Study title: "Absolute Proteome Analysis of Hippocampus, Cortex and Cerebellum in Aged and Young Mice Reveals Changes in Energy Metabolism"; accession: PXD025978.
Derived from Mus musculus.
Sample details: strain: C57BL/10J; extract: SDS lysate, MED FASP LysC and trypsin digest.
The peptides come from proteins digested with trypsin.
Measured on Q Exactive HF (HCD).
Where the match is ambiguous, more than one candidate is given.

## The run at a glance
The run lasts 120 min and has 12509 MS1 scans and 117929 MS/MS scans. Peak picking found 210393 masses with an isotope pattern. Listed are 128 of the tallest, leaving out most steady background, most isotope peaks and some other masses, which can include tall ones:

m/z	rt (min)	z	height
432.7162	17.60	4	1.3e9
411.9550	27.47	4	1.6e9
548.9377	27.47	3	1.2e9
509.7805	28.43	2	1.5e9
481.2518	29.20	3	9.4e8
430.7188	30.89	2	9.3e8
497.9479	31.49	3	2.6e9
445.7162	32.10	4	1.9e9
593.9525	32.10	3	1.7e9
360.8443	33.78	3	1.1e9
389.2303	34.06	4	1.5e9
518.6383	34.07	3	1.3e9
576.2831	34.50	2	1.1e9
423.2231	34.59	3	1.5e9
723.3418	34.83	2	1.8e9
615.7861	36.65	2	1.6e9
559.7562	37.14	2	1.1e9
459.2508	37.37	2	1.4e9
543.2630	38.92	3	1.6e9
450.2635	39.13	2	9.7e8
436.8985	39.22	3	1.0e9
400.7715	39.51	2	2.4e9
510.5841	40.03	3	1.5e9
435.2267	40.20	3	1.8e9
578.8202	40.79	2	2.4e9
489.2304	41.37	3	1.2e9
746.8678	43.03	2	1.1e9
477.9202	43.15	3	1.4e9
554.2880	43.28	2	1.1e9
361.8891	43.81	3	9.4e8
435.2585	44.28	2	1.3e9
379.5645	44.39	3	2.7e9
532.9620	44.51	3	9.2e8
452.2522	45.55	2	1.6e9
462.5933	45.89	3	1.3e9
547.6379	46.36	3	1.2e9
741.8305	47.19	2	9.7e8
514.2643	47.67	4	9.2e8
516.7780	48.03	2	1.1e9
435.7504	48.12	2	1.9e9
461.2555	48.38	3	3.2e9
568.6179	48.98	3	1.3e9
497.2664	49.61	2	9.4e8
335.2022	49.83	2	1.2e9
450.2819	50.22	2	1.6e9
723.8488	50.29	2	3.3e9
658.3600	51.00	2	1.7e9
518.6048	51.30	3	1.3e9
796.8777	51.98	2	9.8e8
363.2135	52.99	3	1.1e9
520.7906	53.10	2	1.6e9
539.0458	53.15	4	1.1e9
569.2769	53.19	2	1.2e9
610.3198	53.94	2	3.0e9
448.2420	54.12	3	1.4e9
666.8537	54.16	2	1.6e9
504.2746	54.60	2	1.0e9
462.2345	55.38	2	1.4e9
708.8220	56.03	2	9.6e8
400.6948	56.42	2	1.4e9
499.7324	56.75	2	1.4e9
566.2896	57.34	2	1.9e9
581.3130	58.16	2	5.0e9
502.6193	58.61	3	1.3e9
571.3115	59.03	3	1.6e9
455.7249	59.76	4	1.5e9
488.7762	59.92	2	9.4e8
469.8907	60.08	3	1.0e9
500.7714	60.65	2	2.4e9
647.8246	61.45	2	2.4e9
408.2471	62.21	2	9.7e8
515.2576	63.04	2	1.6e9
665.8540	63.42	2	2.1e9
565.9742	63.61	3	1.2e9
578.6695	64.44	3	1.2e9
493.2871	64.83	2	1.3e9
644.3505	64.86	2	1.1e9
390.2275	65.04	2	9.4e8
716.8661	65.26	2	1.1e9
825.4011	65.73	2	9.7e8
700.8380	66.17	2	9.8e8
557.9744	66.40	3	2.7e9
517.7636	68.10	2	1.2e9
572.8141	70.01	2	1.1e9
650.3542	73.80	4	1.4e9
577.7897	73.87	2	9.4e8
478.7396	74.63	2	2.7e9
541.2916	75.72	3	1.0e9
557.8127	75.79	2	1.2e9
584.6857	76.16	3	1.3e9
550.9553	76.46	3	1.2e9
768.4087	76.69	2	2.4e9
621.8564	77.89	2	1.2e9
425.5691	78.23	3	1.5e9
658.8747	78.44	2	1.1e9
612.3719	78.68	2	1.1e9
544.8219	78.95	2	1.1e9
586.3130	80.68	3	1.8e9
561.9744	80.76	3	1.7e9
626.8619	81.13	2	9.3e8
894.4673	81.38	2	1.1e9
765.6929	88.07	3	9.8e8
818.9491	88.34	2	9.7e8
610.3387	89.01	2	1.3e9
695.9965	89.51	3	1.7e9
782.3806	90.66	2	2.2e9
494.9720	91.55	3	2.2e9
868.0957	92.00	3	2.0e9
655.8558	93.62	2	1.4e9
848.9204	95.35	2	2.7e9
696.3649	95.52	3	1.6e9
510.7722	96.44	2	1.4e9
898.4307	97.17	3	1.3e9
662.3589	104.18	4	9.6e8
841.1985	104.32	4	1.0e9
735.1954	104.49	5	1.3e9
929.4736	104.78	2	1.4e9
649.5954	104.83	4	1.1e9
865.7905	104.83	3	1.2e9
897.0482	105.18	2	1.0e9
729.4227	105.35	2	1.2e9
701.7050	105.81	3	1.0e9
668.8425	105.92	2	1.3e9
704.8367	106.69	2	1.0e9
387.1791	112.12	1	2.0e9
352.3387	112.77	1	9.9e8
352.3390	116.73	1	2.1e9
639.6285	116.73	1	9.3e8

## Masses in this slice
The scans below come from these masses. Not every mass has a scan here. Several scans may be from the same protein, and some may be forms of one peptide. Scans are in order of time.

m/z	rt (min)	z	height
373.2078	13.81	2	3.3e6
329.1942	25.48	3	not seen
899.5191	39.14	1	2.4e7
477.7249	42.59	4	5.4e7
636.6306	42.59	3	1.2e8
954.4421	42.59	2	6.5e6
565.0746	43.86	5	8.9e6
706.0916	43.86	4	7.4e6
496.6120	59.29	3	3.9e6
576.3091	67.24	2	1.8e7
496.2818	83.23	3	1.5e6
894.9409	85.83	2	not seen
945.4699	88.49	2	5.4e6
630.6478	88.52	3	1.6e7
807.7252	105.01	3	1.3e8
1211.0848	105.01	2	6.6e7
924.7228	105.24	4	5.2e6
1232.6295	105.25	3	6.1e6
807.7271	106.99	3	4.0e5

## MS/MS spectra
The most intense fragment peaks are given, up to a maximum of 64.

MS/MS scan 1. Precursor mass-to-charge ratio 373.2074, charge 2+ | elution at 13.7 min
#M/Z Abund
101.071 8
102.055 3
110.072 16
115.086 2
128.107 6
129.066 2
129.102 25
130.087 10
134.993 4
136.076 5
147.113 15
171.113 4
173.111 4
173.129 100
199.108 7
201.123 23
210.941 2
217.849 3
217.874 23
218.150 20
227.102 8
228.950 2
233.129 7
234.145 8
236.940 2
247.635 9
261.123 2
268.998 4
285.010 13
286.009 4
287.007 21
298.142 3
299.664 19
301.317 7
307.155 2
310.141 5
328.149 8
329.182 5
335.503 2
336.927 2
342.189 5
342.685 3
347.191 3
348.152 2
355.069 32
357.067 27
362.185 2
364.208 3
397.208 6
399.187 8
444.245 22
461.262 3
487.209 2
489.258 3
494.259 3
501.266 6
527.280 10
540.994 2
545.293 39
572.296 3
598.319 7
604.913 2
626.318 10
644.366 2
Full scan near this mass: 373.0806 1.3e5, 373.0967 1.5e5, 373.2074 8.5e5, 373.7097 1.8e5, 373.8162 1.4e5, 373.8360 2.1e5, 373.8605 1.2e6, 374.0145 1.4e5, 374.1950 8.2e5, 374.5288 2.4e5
Candidate peptides:
- TVTPEAK, 0.99
Protein: Calcium/calmodulin-dependent protein kinase type II subunit alpha (Camk2a, P11798) (or a close relative)
What each peak is: 147.113: y1, 218.150: y2, 347.191: y3, 444.245: y4, 545.293: y5, 644.366: y6, 201.123: b2, 129.102: y1-H2O, 130.087: y1-NH3, 329.182: y3-H2O, 527.280: y5-H2O, 173.129: a2, 171.113: internal-TP-CO, 199.108: internal-TP, 227.102: internal-PE, 298.142: internal-PEA, 310.141: internal-TPE-H2O, 328.149: internal-TPE, 399.187: internal-TPEA, 102.055: imm. E

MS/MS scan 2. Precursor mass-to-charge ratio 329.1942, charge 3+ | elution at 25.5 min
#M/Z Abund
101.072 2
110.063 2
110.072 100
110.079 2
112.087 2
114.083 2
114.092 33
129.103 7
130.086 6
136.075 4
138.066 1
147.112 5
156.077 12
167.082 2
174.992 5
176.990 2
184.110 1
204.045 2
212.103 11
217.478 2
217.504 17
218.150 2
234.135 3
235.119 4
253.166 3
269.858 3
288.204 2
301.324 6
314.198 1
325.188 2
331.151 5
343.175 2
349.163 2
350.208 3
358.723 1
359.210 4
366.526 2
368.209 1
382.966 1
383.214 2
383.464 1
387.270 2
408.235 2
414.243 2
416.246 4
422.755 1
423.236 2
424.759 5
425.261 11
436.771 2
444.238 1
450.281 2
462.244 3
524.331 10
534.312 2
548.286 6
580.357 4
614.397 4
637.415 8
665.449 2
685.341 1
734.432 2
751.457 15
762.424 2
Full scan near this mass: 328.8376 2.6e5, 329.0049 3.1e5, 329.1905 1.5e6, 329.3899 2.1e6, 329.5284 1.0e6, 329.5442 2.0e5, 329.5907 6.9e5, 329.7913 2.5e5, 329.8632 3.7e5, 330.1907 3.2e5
Candidate peptides:
- HPNIVRLH, 0.99
Protein: Calcium/calmodulin-dependent protein kinase type II subunit alpha (Camk2a, P11798) (or a close relative)
What each peak is: 156.077: y1, 425.261: y3, 524.331: y4, 637.415: y5, 751.457: y6, 424.759: y7(2+), 235.119: b2, 349.163: b3, 462.244: b4, 359.210: b6(2+), 138.066: y1-H2O, 408.235: y3-NH3, 734.432: y6-NH3, 416.246: y7-NH3(2+), 331.151: b3-H2O, 444.238: b4-H2O, 350.208: b6-H2O(2+), 184.110: internal-PN-CO, 212.103: internal-PN, 325.188: internal-PNI, 580.357: internal-PNIVR, 110.072: imm. H, 112.087: imm. R-NH3

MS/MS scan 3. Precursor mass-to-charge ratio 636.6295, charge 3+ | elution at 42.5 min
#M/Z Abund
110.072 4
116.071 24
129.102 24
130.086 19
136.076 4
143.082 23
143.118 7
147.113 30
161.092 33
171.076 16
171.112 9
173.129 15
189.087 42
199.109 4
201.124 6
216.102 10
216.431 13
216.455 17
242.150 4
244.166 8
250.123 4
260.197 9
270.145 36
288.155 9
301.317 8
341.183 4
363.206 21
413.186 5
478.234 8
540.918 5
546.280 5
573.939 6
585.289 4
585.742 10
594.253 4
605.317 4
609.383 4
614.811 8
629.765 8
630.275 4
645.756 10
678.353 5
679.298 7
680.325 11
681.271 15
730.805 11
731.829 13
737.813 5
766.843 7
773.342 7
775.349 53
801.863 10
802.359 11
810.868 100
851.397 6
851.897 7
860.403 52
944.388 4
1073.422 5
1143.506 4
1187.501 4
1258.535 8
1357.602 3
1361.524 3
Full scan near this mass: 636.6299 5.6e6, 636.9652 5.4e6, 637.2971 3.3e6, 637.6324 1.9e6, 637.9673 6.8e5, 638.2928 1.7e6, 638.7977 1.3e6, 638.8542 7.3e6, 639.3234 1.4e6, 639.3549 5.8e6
Candidate peptides:
- STVASCMHRQETVDCLK, 0.99
Protein: Calcium/calmodulin-dependent protein kinase type II subunit alpha (Camk2a, P11798)
What each peak is: 147.113: y1, 260.197: y2, 363.206: y3, 478.234: y4, 678.353: y6, 546.280: y9(2+), 614.811: y10(2+), 680.325: y11(2+), 731.829: y12(2+), 775.349: y13(2+), 810.868: y14(2+), 540.918: y14(3+), 860.403: y15(2+), 573.939: y15(3+), 189.087: b2, 288.155: b3, 773.342: b14(2+), 129.102: y1-H2O, 130.086: y1-NH3, 766.843: y13-NH3(2+), 801.863: y14-H2O(2+), 802.359: y14-NH3(2+), 851.397: y15-H2O(2+), 851.897: y15-NH3(2+), 171.076: b2-H2O, 270.145: b3-H2O, 341.183: b4-H2O, 161.092: a2, 143.118: internal-VA-CO, 171.112: internal-VA, 173.129: internal-TV-CO, 201.124: internal-TV, 110.072: imm. H

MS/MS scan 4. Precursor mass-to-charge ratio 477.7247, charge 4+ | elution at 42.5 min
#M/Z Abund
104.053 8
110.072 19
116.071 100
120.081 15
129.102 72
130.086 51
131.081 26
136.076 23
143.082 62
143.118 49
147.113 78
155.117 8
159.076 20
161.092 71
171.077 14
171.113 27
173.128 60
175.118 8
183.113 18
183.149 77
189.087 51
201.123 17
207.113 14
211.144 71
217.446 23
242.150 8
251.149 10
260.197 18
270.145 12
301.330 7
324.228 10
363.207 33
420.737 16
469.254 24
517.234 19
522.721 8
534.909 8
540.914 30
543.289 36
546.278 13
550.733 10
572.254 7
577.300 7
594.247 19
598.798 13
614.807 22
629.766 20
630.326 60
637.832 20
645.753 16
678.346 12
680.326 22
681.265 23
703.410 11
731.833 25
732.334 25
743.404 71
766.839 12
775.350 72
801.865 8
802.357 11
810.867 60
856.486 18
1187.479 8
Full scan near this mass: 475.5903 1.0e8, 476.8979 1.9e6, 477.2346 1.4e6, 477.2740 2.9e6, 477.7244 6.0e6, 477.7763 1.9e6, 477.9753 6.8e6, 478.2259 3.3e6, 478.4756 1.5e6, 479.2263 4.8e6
Same neutral mass as scan 3, in a different charge state and at about the same time. Recurring here: that scan's y6, y9(2+), y10(2+), y11(2+), y12(2+), y13(2+), y14(2+) and y14(3+).
Candidate peptides:
- STVASCMHRQETVDCLK, 0.99
Protein: Calcium/calmodulin-dependent protein kinase type II subunit alpha (Camk2a, P11798)
What each peak is: 147.113: y1, 260.197: y2, 363.207: y3, 577.300: y5, 678.346: y6, 546.278: y9(2+), 614.807: y10(2+), 680.326: y11(2+), 731.833: y12(2+), 775.350: y13(2+), 517.234: y13(3+), 810.867: y14(2+), 540.914: y14(3+), 189.087: b2, 129.102: y1-H2O, 130.086: y1-NH3, 766.839: y13-NH3(2+), 801.865: y14-H2O(2+), 802.357: y14-NH3(2+), 171.077: b2-H2O, 270.145: b3-H2O, 161.092: a2, 104.053: imm. M, 110.072: imm. H, 732.334: y12(2+) M+1

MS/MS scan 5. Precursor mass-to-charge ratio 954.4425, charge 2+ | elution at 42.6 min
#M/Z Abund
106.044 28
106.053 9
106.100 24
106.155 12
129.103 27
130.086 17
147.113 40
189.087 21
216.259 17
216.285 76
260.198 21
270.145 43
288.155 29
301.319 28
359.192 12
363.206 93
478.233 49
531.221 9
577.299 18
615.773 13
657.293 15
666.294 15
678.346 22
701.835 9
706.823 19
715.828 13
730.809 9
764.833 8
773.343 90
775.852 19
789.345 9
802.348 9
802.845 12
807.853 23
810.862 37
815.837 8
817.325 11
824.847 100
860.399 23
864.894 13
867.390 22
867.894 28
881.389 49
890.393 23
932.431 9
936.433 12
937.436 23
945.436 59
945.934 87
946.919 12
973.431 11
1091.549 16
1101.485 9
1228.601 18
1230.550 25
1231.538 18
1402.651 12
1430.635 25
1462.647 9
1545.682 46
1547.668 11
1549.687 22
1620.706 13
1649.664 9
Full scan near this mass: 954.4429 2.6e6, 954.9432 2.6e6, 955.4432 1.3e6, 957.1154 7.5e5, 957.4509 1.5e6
Same neutral mass as scan 4, in a different charge state and at about the same time. Recurring here: scan 4's b2, y1, y2, y3, y5, y6 and y14(2+).
Candidate peptides:
- STVASCMHRQETVDCLK, 0.99
Protein: Calcium/calmodulin-dependent protein kinase type II subunit alpha (Camk2a, P11798)
What each peak is: 147.113: y1, 260.198: y2, 363.206: y3, 478.233: y4, 577.299: y5, 678.346: y6, 1091.549: y9, 1228.601: y10, 1462.647: y12, 1549.687: y13, 810.862: y14(2+), 860.399: y15(2+), 189.087: b2, 288.155: b3, 359.192: b4, 817.325: b8, 973.431: b9, 1101.485: b10, 615.773: b11(2+), 666.294: b12(2+), 1430.635: b13, 715.828: b13(2+), 1545.682: b14, 773.343: b14(2+), 824.847: b15(2+), 881.389: b16(2+), 129.103: y1-H2O, 130.086: y1-NH3, 802.348: y14-NH3(2+), 270.145: b3-H2O, 531.221: b6-H2O, 657.293: b12-H2O(2+), 706.823: b13-H2O(2+), 764.833: b14-NH3(2+), 815.837: b15-H2O(2+), 1402.651: a13, 945.436: precursor-H2O(2+), 945.934: precursor-NH3(2+), 802.845: y14-NH3(2+) M+1

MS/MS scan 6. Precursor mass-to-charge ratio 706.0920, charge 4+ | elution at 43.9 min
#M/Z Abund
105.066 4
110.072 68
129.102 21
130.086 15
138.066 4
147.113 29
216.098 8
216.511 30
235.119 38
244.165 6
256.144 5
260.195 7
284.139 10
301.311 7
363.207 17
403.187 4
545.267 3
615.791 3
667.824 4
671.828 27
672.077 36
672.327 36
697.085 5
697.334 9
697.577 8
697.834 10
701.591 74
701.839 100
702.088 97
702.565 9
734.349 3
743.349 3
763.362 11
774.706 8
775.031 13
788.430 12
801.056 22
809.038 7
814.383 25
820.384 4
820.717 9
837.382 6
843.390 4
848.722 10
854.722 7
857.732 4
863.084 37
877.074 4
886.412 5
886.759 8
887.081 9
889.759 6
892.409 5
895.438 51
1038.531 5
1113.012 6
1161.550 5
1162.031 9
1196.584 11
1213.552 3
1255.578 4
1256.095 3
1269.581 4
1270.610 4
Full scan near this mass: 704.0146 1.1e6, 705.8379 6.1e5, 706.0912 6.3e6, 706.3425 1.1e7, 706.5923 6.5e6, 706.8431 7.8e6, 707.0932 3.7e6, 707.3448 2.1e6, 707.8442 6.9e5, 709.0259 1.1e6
Relative to scan 5, the neutral mass is about 913.47 Da heavier. Shared peaks include that scan's y1, y2 and y3.
Candidate peptides:
- HPWISHRSTVASCMHRQETVDCLK, 0.90
Protein: Calcium/calmodulin-dependent protein kinase type II subunit alpha (Camk2a, P11798)
What each peak is: 147.113: y1, 260.195: y2, 363.207: y3, 734.349: y19(3+), 763.362: y20(3+), 801.056: y21(3+), 863.084: y22(3+), 895.438: y23(3+), 235.119: b2, 672.327: b17(3+), 820.384: b21(3+), 854.722: b22(3+), 892.409: b23(3+), 129.102: y1-H2O, 130.086: y1-NH3, 403.187: b3-H2O, 671.828: b12-NH3(2+), 701.591: precursor-H2O(4+), 701.839: precursor-NH3(4+), 256.144: internal-PW-CO, 284.139: internal-PW, 110.072: imm. H, 702.088: precursor-NH3(4+) M+1, 820.717: b21(3+) M+1

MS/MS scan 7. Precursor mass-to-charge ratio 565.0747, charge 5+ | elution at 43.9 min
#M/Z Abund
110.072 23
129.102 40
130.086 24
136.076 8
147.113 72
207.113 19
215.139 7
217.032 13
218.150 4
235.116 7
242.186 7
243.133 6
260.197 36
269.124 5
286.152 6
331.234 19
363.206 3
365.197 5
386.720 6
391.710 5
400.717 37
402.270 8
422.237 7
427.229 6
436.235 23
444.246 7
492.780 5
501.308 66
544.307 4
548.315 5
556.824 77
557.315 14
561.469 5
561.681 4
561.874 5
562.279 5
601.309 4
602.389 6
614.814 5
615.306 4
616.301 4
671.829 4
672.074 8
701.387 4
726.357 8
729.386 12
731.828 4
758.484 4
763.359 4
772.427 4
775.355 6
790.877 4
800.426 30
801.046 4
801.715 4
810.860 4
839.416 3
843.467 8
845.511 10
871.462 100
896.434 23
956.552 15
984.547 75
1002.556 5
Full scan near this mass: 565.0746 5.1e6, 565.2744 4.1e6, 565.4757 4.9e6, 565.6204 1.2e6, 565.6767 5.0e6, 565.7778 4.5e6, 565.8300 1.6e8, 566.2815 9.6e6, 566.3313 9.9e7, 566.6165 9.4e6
Same neutral mass as scan 6, in a different charge state and at about the same time. The peaks in common include scan 6's b2, y1, y2, y3, y20(3+) and y21(3+).
Candidate peptides:
- HPWISHRSTVASCMHRQETVDCLK, 0.90
Protein: Calcium/calmodulin-dependent protein kinase type II subunit alpha (Camk2a, P11798)
What each peak is: 147.113: y1, 260.197: y2, 363.206: y3, 614.814: y10(2+), 731.828: y12(2+), 775.355: y13(2+), 810.860: y14(2+), 763.359: y20(3+), 801.046: y21(3+), 235.116: b2, 601.309: b10(2+), 129.102: y1-H2O, 130.086: y1-NH3, 242.186: y2-H2O, 671.829: b12-NH3(2+), 561.469: precursor-H2O(5+), 110.072: imm. H
Further peaks fit a co-eluting peptide: ERSGVSLAALK, charge 2, m/z 565.83; its peaks: 286.152: b2, 331.234: y3, 402.270: y4, 602.389: y6, 616.301: b6, 729.386: b7, 800.426: b8, 845.511: y9, 871.462: b9, 984.547: b10

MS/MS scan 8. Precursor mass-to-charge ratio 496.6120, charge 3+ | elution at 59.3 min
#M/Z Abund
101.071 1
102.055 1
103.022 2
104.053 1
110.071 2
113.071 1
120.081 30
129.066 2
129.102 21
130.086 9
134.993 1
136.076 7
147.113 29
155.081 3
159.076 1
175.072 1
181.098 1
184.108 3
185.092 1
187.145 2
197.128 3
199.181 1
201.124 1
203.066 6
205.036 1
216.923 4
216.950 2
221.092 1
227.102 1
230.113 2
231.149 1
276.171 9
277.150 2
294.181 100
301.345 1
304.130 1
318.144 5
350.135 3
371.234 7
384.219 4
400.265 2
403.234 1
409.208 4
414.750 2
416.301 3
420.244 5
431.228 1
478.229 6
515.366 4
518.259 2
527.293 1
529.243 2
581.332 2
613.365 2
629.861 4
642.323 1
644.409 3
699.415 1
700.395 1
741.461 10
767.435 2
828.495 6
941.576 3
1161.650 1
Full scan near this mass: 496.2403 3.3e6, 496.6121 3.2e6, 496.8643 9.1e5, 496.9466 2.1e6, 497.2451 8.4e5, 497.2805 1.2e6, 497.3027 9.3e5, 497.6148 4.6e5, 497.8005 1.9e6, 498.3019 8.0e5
Candidate peptides:
- AGTPGYLSPEVLRK, 0.99
Protein: Calcium/calmodulin-dependent protein kinase type II subunit alpha (Camk2a, P11798) (or a close relative)
What each peak is: 147.113: y1, 416.301: y3, 515.366: y4, 644.409: y5, 741.461: y6, 371.234: y6(2+), 828.495: y7, 414.750: y7(2+), 941.576: y8, 581.332: y10(2+), 629.861: y11(2+), 420.244: y11(3+), 129.066: b2, 230.113: b3, 129.102: y1-H2O, 130.086: y1-NH3, 529.243: b6-H2O, 642.323: b7-H2O, 101.071: a2, 318.144: internal-PGY, 431.228: internal-PGYL, 518.259: internal-PGYLS, 102.055: imm. E, 136.076: imm. Y

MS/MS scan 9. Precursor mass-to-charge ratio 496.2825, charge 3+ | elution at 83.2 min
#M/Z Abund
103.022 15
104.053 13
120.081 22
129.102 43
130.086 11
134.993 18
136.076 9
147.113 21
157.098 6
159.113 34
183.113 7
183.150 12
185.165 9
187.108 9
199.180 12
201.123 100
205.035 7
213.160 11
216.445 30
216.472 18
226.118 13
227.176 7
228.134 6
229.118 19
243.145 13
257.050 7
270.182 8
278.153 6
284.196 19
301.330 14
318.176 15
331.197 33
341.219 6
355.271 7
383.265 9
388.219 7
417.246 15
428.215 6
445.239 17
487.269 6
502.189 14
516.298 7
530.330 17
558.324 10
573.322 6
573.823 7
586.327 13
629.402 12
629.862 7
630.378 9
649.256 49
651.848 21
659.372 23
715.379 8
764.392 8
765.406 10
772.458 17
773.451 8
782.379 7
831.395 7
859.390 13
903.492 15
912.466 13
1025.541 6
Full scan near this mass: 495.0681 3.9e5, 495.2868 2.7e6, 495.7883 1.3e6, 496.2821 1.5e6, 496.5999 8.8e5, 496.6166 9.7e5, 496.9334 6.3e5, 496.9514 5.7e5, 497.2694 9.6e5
Candidate peptides:
- DLINKMLTINPSK, 0.99
Protein: Calcium/calmodulin-dependent protein kinase type II subunit alpha (Camk2a, P11798)
What each peak is: 147.113: y1, 331.197: y3, 445.239: y4, 558.324: y5, 659.372: y6, 772.458: y7, 903.492: y8, 516.298: y9(2+), 573.322: y10(2+), 629.862: y11(2+), 229.118: b2, 715.379: b6, 129.102: y1-H2O, 130.086: y1-NH3, 157.098: y3-H2O(2+), 428.215: y4-NH3, 201.123: a2, 341.219: internal-LIN, 487.269: internal-INKM, 104.053: imm. M, 573.823: y10(2+) M+1
Further peaks fit a co-eluting peptide: DRDDFPIVLVGNK, charge 3, m/z 496.60; its peaks: 318.176: y3, 417.246: y4, 502.189: b4, 530.330: y5, 629.402: y6, 649.256: b5, 859.390: b7

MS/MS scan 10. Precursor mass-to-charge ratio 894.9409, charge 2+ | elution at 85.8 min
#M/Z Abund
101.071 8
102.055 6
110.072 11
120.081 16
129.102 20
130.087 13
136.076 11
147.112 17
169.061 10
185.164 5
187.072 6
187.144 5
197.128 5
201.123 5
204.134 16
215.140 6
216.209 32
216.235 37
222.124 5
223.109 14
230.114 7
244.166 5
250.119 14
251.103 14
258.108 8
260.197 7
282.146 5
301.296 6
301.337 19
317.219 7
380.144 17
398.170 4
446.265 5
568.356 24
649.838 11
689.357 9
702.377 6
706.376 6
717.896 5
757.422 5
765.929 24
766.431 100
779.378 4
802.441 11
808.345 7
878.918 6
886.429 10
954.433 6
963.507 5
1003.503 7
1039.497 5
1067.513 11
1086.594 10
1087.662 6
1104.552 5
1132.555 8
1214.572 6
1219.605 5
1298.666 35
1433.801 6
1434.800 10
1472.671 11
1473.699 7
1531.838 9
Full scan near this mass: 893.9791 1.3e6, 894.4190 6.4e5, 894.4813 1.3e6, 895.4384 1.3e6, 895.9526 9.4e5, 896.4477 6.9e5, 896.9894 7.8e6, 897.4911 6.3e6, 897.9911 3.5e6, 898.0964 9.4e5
Candidate peptides:
- RFTEEYQLFEELGK, 0.99
Protein: Calcium/calmodulin-dependent protein kinase type II subunit alpha (Camk2a, P11798)
What each peak is: 147.112: y1, 204.134: y2, 317.219: y3, 446.265: y4, 963.507: y8, 954.433: b7, 1067.513: b8, 1214.572: b9, 1472.671: b11, 129.102: y1-H2O, 130.087: y1-NH3, 886.429: precursor-NH3(2+), 101.071: imm. Q, 102.055: imm. E, 120.081: imm. F, 136.076: imm. Y

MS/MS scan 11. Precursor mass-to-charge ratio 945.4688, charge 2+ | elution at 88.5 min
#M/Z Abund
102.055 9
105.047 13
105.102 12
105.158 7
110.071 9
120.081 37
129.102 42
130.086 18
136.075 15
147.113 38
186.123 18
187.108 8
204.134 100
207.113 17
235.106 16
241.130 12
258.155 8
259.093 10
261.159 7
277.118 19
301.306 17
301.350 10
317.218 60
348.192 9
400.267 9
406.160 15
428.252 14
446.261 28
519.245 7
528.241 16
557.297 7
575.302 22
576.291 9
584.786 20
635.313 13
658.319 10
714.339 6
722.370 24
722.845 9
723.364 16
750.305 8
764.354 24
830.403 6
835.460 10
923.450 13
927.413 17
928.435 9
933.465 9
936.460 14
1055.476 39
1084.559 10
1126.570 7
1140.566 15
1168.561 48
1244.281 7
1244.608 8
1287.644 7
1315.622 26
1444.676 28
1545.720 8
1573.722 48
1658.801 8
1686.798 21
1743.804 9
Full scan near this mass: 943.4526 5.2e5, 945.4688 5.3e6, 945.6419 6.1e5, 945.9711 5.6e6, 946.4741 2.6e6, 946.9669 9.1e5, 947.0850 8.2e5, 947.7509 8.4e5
Compared with scan 10, this peptide measures about 101.06 Da heavier. Recurring here: that scan's y1, y2, y3 and y4. Shifted by that mass: scan 10's b7 to 1055.476 (b8 here), b8 to 1168.561 (b9 here), b9 to 1315.622 (b10 here), b11 to 1573.722 (b12 here).
Candidate peptides:
- TRFTEEYQLFEELGK, 0.99
Protein: Calcium/calmodulin-dependent protein kinase type II subunit alpha (Camk2a, P11798)
What each peak is: 147.113: y1, 204.134: y2, 317.218: y3, 446.261: y4, 575.302: y5, 722.370: y6, 835.460: y7, 1126.570: y9, 258.155: b2, 635.313: b5, 764.354: b6, 927.413: b7, 1055.476: b8, 528.241: b8(2+), 1168.561: b9, 584.786: b9(2+), 1315.622: b10, 658.319: b10(2+), 1444.676: b11, 722.845: b11(2+), 1573.722: b12, 1686.798: b13, 1743.804: b14, 129.102: y1-H2O, 130.086: y1-NH3, 186.123: y2-H2O, 187.108: y2-NH3, 428.252: y4-H2O, 557.297: y5-H2O, 241.130: b2-NH3, 1140.566: a9, 1545.720: a12, 1658.801: a13, 936.460: precursor-H2O(2+), 259.093: internal-EE, 261.159: internal-LF, 277.118: internal-FE, 406.160: internal-FEE, 519.245: internal-LFEE, 102.055: imm. E, 120.081: imm. F, 136.075: imm. Y

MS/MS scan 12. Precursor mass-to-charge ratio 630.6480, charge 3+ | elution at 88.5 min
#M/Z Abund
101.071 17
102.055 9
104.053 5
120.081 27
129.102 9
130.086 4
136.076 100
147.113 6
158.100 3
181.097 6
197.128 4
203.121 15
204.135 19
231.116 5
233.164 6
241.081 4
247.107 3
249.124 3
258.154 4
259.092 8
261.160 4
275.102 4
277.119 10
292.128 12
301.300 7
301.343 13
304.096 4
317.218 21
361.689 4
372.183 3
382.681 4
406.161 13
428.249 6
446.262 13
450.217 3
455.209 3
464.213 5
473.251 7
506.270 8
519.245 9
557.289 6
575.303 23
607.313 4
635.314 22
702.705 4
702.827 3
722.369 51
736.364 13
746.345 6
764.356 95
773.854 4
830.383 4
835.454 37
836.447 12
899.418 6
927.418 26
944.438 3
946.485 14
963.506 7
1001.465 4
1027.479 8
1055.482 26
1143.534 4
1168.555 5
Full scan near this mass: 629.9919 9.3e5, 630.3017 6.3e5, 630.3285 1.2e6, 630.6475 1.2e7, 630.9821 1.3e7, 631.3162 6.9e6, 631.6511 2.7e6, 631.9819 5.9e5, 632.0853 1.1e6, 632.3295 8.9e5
The same neutral mass as scan 11, at another charge and at about the same time. The peaks in common include scan 11's b9, y1, y2, y3, y4, y5, y6 and y7.
Candidate peptides:
- TRFTEEYQLFEELGK, 0.99
Protein: Calcium/calmodulin-dependent protein kinase type II subunit alpha (Camk2a, P11798)
What each peak is: 147.113: y1, 204.135: y2, 317.218: y3, 446.262: y4, 575.303: y5, 722.369: y6, 361.689: y6(2+), 835.454: y7, 963.506: y8, 258.154: b2, 506.270: b4, 635.314: b5, 764.356: b6, 382.681: b6(2+), 927.418: b7, 464.213: b7(2+), 1055.482: b8, 1168.555: b9, 129.102: y1-H2O, 130.086: y1-NH3, 428.249: y4-H2O, 557.289: y5-H2O, 946.485: y8-NH3, 473.251: y8-H2O(2+), 746.345: b6-H2O, 455.209: b7-H2O(2+), 736.364: a6, 1027.479: a8, 233.164: internal-LF-CO, 241.081: internal-EE-H2O, 249.124: internal-FT, 259.092: internal-EE, 261.160: internal-LF, 277.119: internal-FE, 292.128: internal-YQ, 406.161: internal-FEE, 519.245: internal-LFEE, 101.071: imm. Q, 102.055: imm. E, 120.081: imm. F, 136.076: imm. Y

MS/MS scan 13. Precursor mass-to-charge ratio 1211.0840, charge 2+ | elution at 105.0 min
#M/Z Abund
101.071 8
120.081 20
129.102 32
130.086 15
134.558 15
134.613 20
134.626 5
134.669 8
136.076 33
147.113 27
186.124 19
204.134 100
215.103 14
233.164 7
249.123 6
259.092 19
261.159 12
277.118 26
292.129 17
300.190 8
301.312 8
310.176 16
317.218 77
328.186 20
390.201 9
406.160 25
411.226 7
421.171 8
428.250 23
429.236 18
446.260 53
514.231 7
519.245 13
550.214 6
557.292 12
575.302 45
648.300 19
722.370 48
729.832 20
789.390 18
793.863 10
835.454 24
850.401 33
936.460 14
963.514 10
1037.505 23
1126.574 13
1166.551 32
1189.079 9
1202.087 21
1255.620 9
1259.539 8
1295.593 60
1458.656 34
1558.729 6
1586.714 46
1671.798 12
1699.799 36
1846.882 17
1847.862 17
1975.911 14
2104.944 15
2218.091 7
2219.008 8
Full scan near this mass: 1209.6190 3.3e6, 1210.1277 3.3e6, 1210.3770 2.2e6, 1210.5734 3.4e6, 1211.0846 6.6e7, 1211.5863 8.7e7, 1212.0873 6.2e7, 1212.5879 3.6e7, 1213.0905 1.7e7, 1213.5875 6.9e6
Relative to scan 11, the neutral mass is about 531.23 Da heavier. Shared peaks include scan 11's y1, y2, y3, y4, y5, y6, y7 and y9. Moved by the same mass: scan 11's b2 to 789.390 (b7 here), b5 to 1166.551 (b10 here), b6 to 1295.593 (b11 here), b7 to 1458.656 (b12 here), b8 to 1586.714 (b13 here).
Candidate peptides:
- [+42.0106]-ATITCTRFTEEYQLFEELGK, 0.99
Protein: Calcium/calmodulin-dependent protein kinase type II subunit alpha (Camk2a, P11798)
What each peak is: 147.113: y1, 204.134: y2, 317.218: y3, 446.260: y4, 575.302: y5, 722.370: y6, 835.454: y7, 963.514: y8, 1126.574: y9, 1255.620: y10, 215.103: b2, 328.186: b3, 429.236: b4, 789.390: b7, 936.460: b8, 1037.505: b9, 1166.551: b10, 1295.593: b11, 648.300: b11(2+), 1458.656: b12, 729.832: b12(2+), 1586.714: b13, 793.863: b13(2+), 1699.799: b14, 850.401: b14(2+), 1846.882: b15, 1975.911: b16, 2104.944: b17, 129.102: y1-H2O, 130.086: y1-NH3, 186.124: y2-H2O, 428.250: y4-H2O, 557.292: y5-H2O, 310.176: b3-H2O, 411.226: b4-H2O, 514.231: b5-H2O, 300.190: a3, 1558.729: a13, 1671.798: a14, 1202.087: precursor-H2O(2+), 233.164: internal-LF-CO, 249.123: internal-FT, 259.092: internal-EE, 261.159: internal-LF, 277.118: internal-FE, 292.129: internal-YQ, 390.201: internal-LFE, 406.160: internal-FEE, 421.171: internal-EYQ, 519.245: internal-LFEE, 550.214: internal-EEYQ, 101.071: imm. Q, 120.081: imm. F, 136.076: imm. Y

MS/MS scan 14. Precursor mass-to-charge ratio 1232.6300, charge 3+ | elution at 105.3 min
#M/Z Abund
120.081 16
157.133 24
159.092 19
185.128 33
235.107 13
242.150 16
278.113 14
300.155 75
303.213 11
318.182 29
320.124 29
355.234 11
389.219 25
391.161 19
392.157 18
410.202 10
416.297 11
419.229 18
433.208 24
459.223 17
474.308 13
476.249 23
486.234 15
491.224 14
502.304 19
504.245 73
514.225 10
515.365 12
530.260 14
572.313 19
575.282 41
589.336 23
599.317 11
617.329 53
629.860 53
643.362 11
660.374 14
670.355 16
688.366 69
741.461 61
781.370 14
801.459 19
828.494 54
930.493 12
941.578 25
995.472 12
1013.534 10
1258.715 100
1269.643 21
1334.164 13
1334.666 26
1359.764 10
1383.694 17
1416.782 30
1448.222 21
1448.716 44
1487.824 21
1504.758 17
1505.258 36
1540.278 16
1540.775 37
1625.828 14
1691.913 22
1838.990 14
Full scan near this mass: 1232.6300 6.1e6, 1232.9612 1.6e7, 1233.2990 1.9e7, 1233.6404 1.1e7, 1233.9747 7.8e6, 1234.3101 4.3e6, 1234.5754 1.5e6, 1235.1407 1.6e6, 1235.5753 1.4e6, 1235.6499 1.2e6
Relative to scan 8, this peptide measures about 2208.05 Da heavier. Shared peaks include that scan's y3, y4, y6, y7, y8 and y11(2+).
Candidate peptides:
- LADFGLAIEVEGEQQAWFGFAGTPGYLSPEVLRK, 0.99
Protein: Calcium/calmodulin-dependent protein kinase type II subunit alpha (Camk2a, P11798)
What each peak is: 303.213: y2, 416.297: y3, 515.365: y4, 741.461: y6, 828.494: y7, 941.578: y8, 1258.715: y11, 629.860: y11(2+), 1359.764: y12, 1416.782: y13, 1487.824: y14, 1691.913: y16, 1838.990: y17, 1269.643: y23(2+), 1334.164: y24(2+), 1383.694: y25(2+), 1448.222: y26(2+), 1504.758: y27(2+), 1540.278: y28(2+), 185.128: b2, 300.155: b3, 504.245: b5, 617.329: b6, 688.366: b7, 930.493: b9, 486.234: b5-H2O, 599.317: b6-H2O, 670.355: b7-H2O, 157.133: a2, 476.249: a5, 589.336: a6, 660.374: a7, 242.150: internal-GLA, 318.182: internal-FGL, 320.124: internal-DFG, 355.234: internal-GLAI, 389.219: internal-FGLA, 391.161: internal-ADFG, 433.208: internal-DFGL, 120.081: imm. F, 159.092: imm. W, 1334.666: y24(2+) M+1, 1448.716: y26(2+) M+1, 1505.258: y27(2+) M+1, 1540.775: y28(2+) M+1

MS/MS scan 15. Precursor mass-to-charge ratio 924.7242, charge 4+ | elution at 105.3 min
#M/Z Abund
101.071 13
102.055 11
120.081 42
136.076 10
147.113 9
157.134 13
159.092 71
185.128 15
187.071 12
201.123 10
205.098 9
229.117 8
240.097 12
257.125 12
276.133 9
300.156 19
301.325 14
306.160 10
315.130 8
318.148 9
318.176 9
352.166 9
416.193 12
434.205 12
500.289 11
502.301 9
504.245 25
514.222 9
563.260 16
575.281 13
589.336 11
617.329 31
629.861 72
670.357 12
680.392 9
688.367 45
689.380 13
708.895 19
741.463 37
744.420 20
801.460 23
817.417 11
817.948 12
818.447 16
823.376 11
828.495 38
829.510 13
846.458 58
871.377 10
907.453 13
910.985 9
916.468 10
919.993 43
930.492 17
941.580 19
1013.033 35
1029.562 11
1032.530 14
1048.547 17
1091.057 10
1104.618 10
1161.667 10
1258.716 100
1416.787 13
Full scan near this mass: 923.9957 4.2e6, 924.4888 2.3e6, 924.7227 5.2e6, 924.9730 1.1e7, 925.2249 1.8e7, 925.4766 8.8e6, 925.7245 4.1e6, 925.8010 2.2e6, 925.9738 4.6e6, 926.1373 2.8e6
Same neutral mass as scan 14, at another charge and at about the same time. Shared peaks include scan 14's b7, b9, y6, y7, y8, y11, y11(2+) and y13.
Candidate peptides:
- LADFGLAIEVEGEQQAWFGFAGTPGYLSPEVLRK, 0.99
Protein: Calcium/calmodulin-dependent protein kinase type II subunit alpha (Camk2a, P11798)
What each peak is: 147.113: y1, 741.463: y6, 828.495: y7, 941.580: y8, 1161.667: y10, 1258.716: y11, 629.861: y11(2+), 680.392: y12(2+), 1416.787: y13, 708.895: y13(2+), 744.420: y14(2+), 817.948: y15(2+), 846.458: y16(2+), 919.993: y17(2+), 1013.033: y18(2+), 1048.547: y19(2+), 185.128: b2, 300.156: b3, 504.245: b5, 617.329: b6, 688.367: b7, 930.492: b9, 1029.562: b10, 910.985: y17-H2O(2+), 670.357: b7-H2O, 157.134: a2, 589.336: a6, 187.071: internal-AD, 201.123: internal-LS, 205.098: internal-FG, 229.117: internal-EV, 257.125: internal-QQ, 276.133: internal-GFA, 315.130: internal-GEQ, 352.166: internal-FGF, 101.071: imm. Q, 102.055: imm. E, 120.081: imm. F, 136.076: imm. Y, 159.092: imm. W, 818.447: y15(2+) M+1

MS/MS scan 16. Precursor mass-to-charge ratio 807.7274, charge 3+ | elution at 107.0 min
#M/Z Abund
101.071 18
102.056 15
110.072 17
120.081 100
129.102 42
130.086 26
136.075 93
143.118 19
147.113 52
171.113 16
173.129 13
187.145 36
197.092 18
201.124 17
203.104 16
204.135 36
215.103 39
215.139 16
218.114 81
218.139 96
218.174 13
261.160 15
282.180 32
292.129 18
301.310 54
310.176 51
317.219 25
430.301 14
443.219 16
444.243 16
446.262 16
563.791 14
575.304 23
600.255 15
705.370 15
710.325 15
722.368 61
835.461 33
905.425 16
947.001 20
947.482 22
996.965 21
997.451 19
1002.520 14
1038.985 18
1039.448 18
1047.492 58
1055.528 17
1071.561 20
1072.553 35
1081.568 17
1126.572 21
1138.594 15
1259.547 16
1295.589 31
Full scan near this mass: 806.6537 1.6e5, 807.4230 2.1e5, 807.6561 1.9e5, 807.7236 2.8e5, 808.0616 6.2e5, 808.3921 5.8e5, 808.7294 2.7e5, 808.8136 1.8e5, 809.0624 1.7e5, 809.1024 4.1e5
The same neutral mass as scan 13, in a different charge state, but 2 min later. Shared peaks include scan 13's y1, y2, y3, y4, y5, y6, y7 and y9.
Candidate peptides:
- [+42.0106]-ATITCTRFTEEYQLFEELGK, 0.99
Protein: Calcium/calmodulin-dependent protein kinase type II subunit alpha (Camk2a, P11798)
What each peak is: 147.113: y1, 204.135: y2, 317.219: y3, 446.262: y4, 575.304: y5, 722.368: y6, 835.461: y7, 1126.572: y9, 563.791: y9(2+), 996.965: y16(2+), 1047.492: y17(2+), 215.103: b2, 1295.589: b11, 129.102: y1-H2O, 130.086: y1-NH3, 1038.985: y17-NH3(2+), 197.092: b2-H2O, 310.176: b3-H2O, 143.118: internal-LG-CO, 171.113: internal-LG, 187.145: internal-TI-CO, 215.139: internal-TI, 261.160: internal-LF, 292.129: internal-YQ, 101.071: imm. Q, 102.056: imm. E, 120.081: imm. F, 136.075: imm. Y

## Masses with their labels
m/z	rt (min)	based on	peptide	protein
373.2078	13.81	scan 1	TVTPEAK	Camk2a (or a close relative)
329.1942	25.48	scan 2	HPNIVRLH	Camk2a (or a close relative)
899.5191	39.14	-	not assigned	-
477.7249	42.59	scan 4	STVASCMHRQETVDCLK	Camk2a
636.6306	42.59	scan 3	STVASCMHRQETVDCLK	Camk2a
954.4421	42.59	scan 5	STVASCMHRQETVDCLK	Camk2a
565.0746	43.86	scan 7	HPWISHRSTVASCMHRQETVDCLK	Camk2a
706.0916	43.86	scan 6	HPWISHRSTVASCMHRQETVDCLK	Camk2a
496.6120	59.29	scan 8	AGTPGYLSPEVLRK	Camk2a (or a close relative)
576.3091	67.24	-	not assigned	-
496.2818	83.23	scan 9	DLINKMLTINPSK	Camk2a
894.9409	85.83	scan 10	RFTEEYQLFEELGK	Camk2a
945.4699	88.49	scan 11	TRFTEEYQLFEELGK	Camk2a
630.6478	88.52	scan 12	TRFTEEYQLFEELGK	Camk2a
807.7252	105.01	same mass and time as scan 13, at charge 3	[+42.0106]-ATITCTRFTEEYQLFEELGK	Camk2a
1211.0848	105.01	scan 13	[+42.0106]-ATITCTRFTEEYQLFEELGK	Camk2a
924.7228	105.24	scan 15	LADFGLAIEVEGEQQAWFGFAGTPGYLSPEVLRK	Camk2a
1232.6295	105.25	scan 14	LADFGLAIEVEGEQQAWFGFAGTPGYLSPEVLRK	Camk2a
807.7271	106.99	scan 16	[+42.0106]-ATITCTRFTEEYQLFEELGK	Camk2a

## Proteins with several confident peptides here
- Scans 1, 2, 3, 4, 5, 6, 7, 8, 9, 10, 11, 12, 13, 14, 15 and 16: 10 peptides of Calcium/calmodulin-dependent protein kinase type II subunit alpha (Camk2a, P11798). These scans cover residues 2-21, 69-76, 154-187, 239-258 and 268-291 of its 478 residues. 3 of the peptides could also come from a close relative.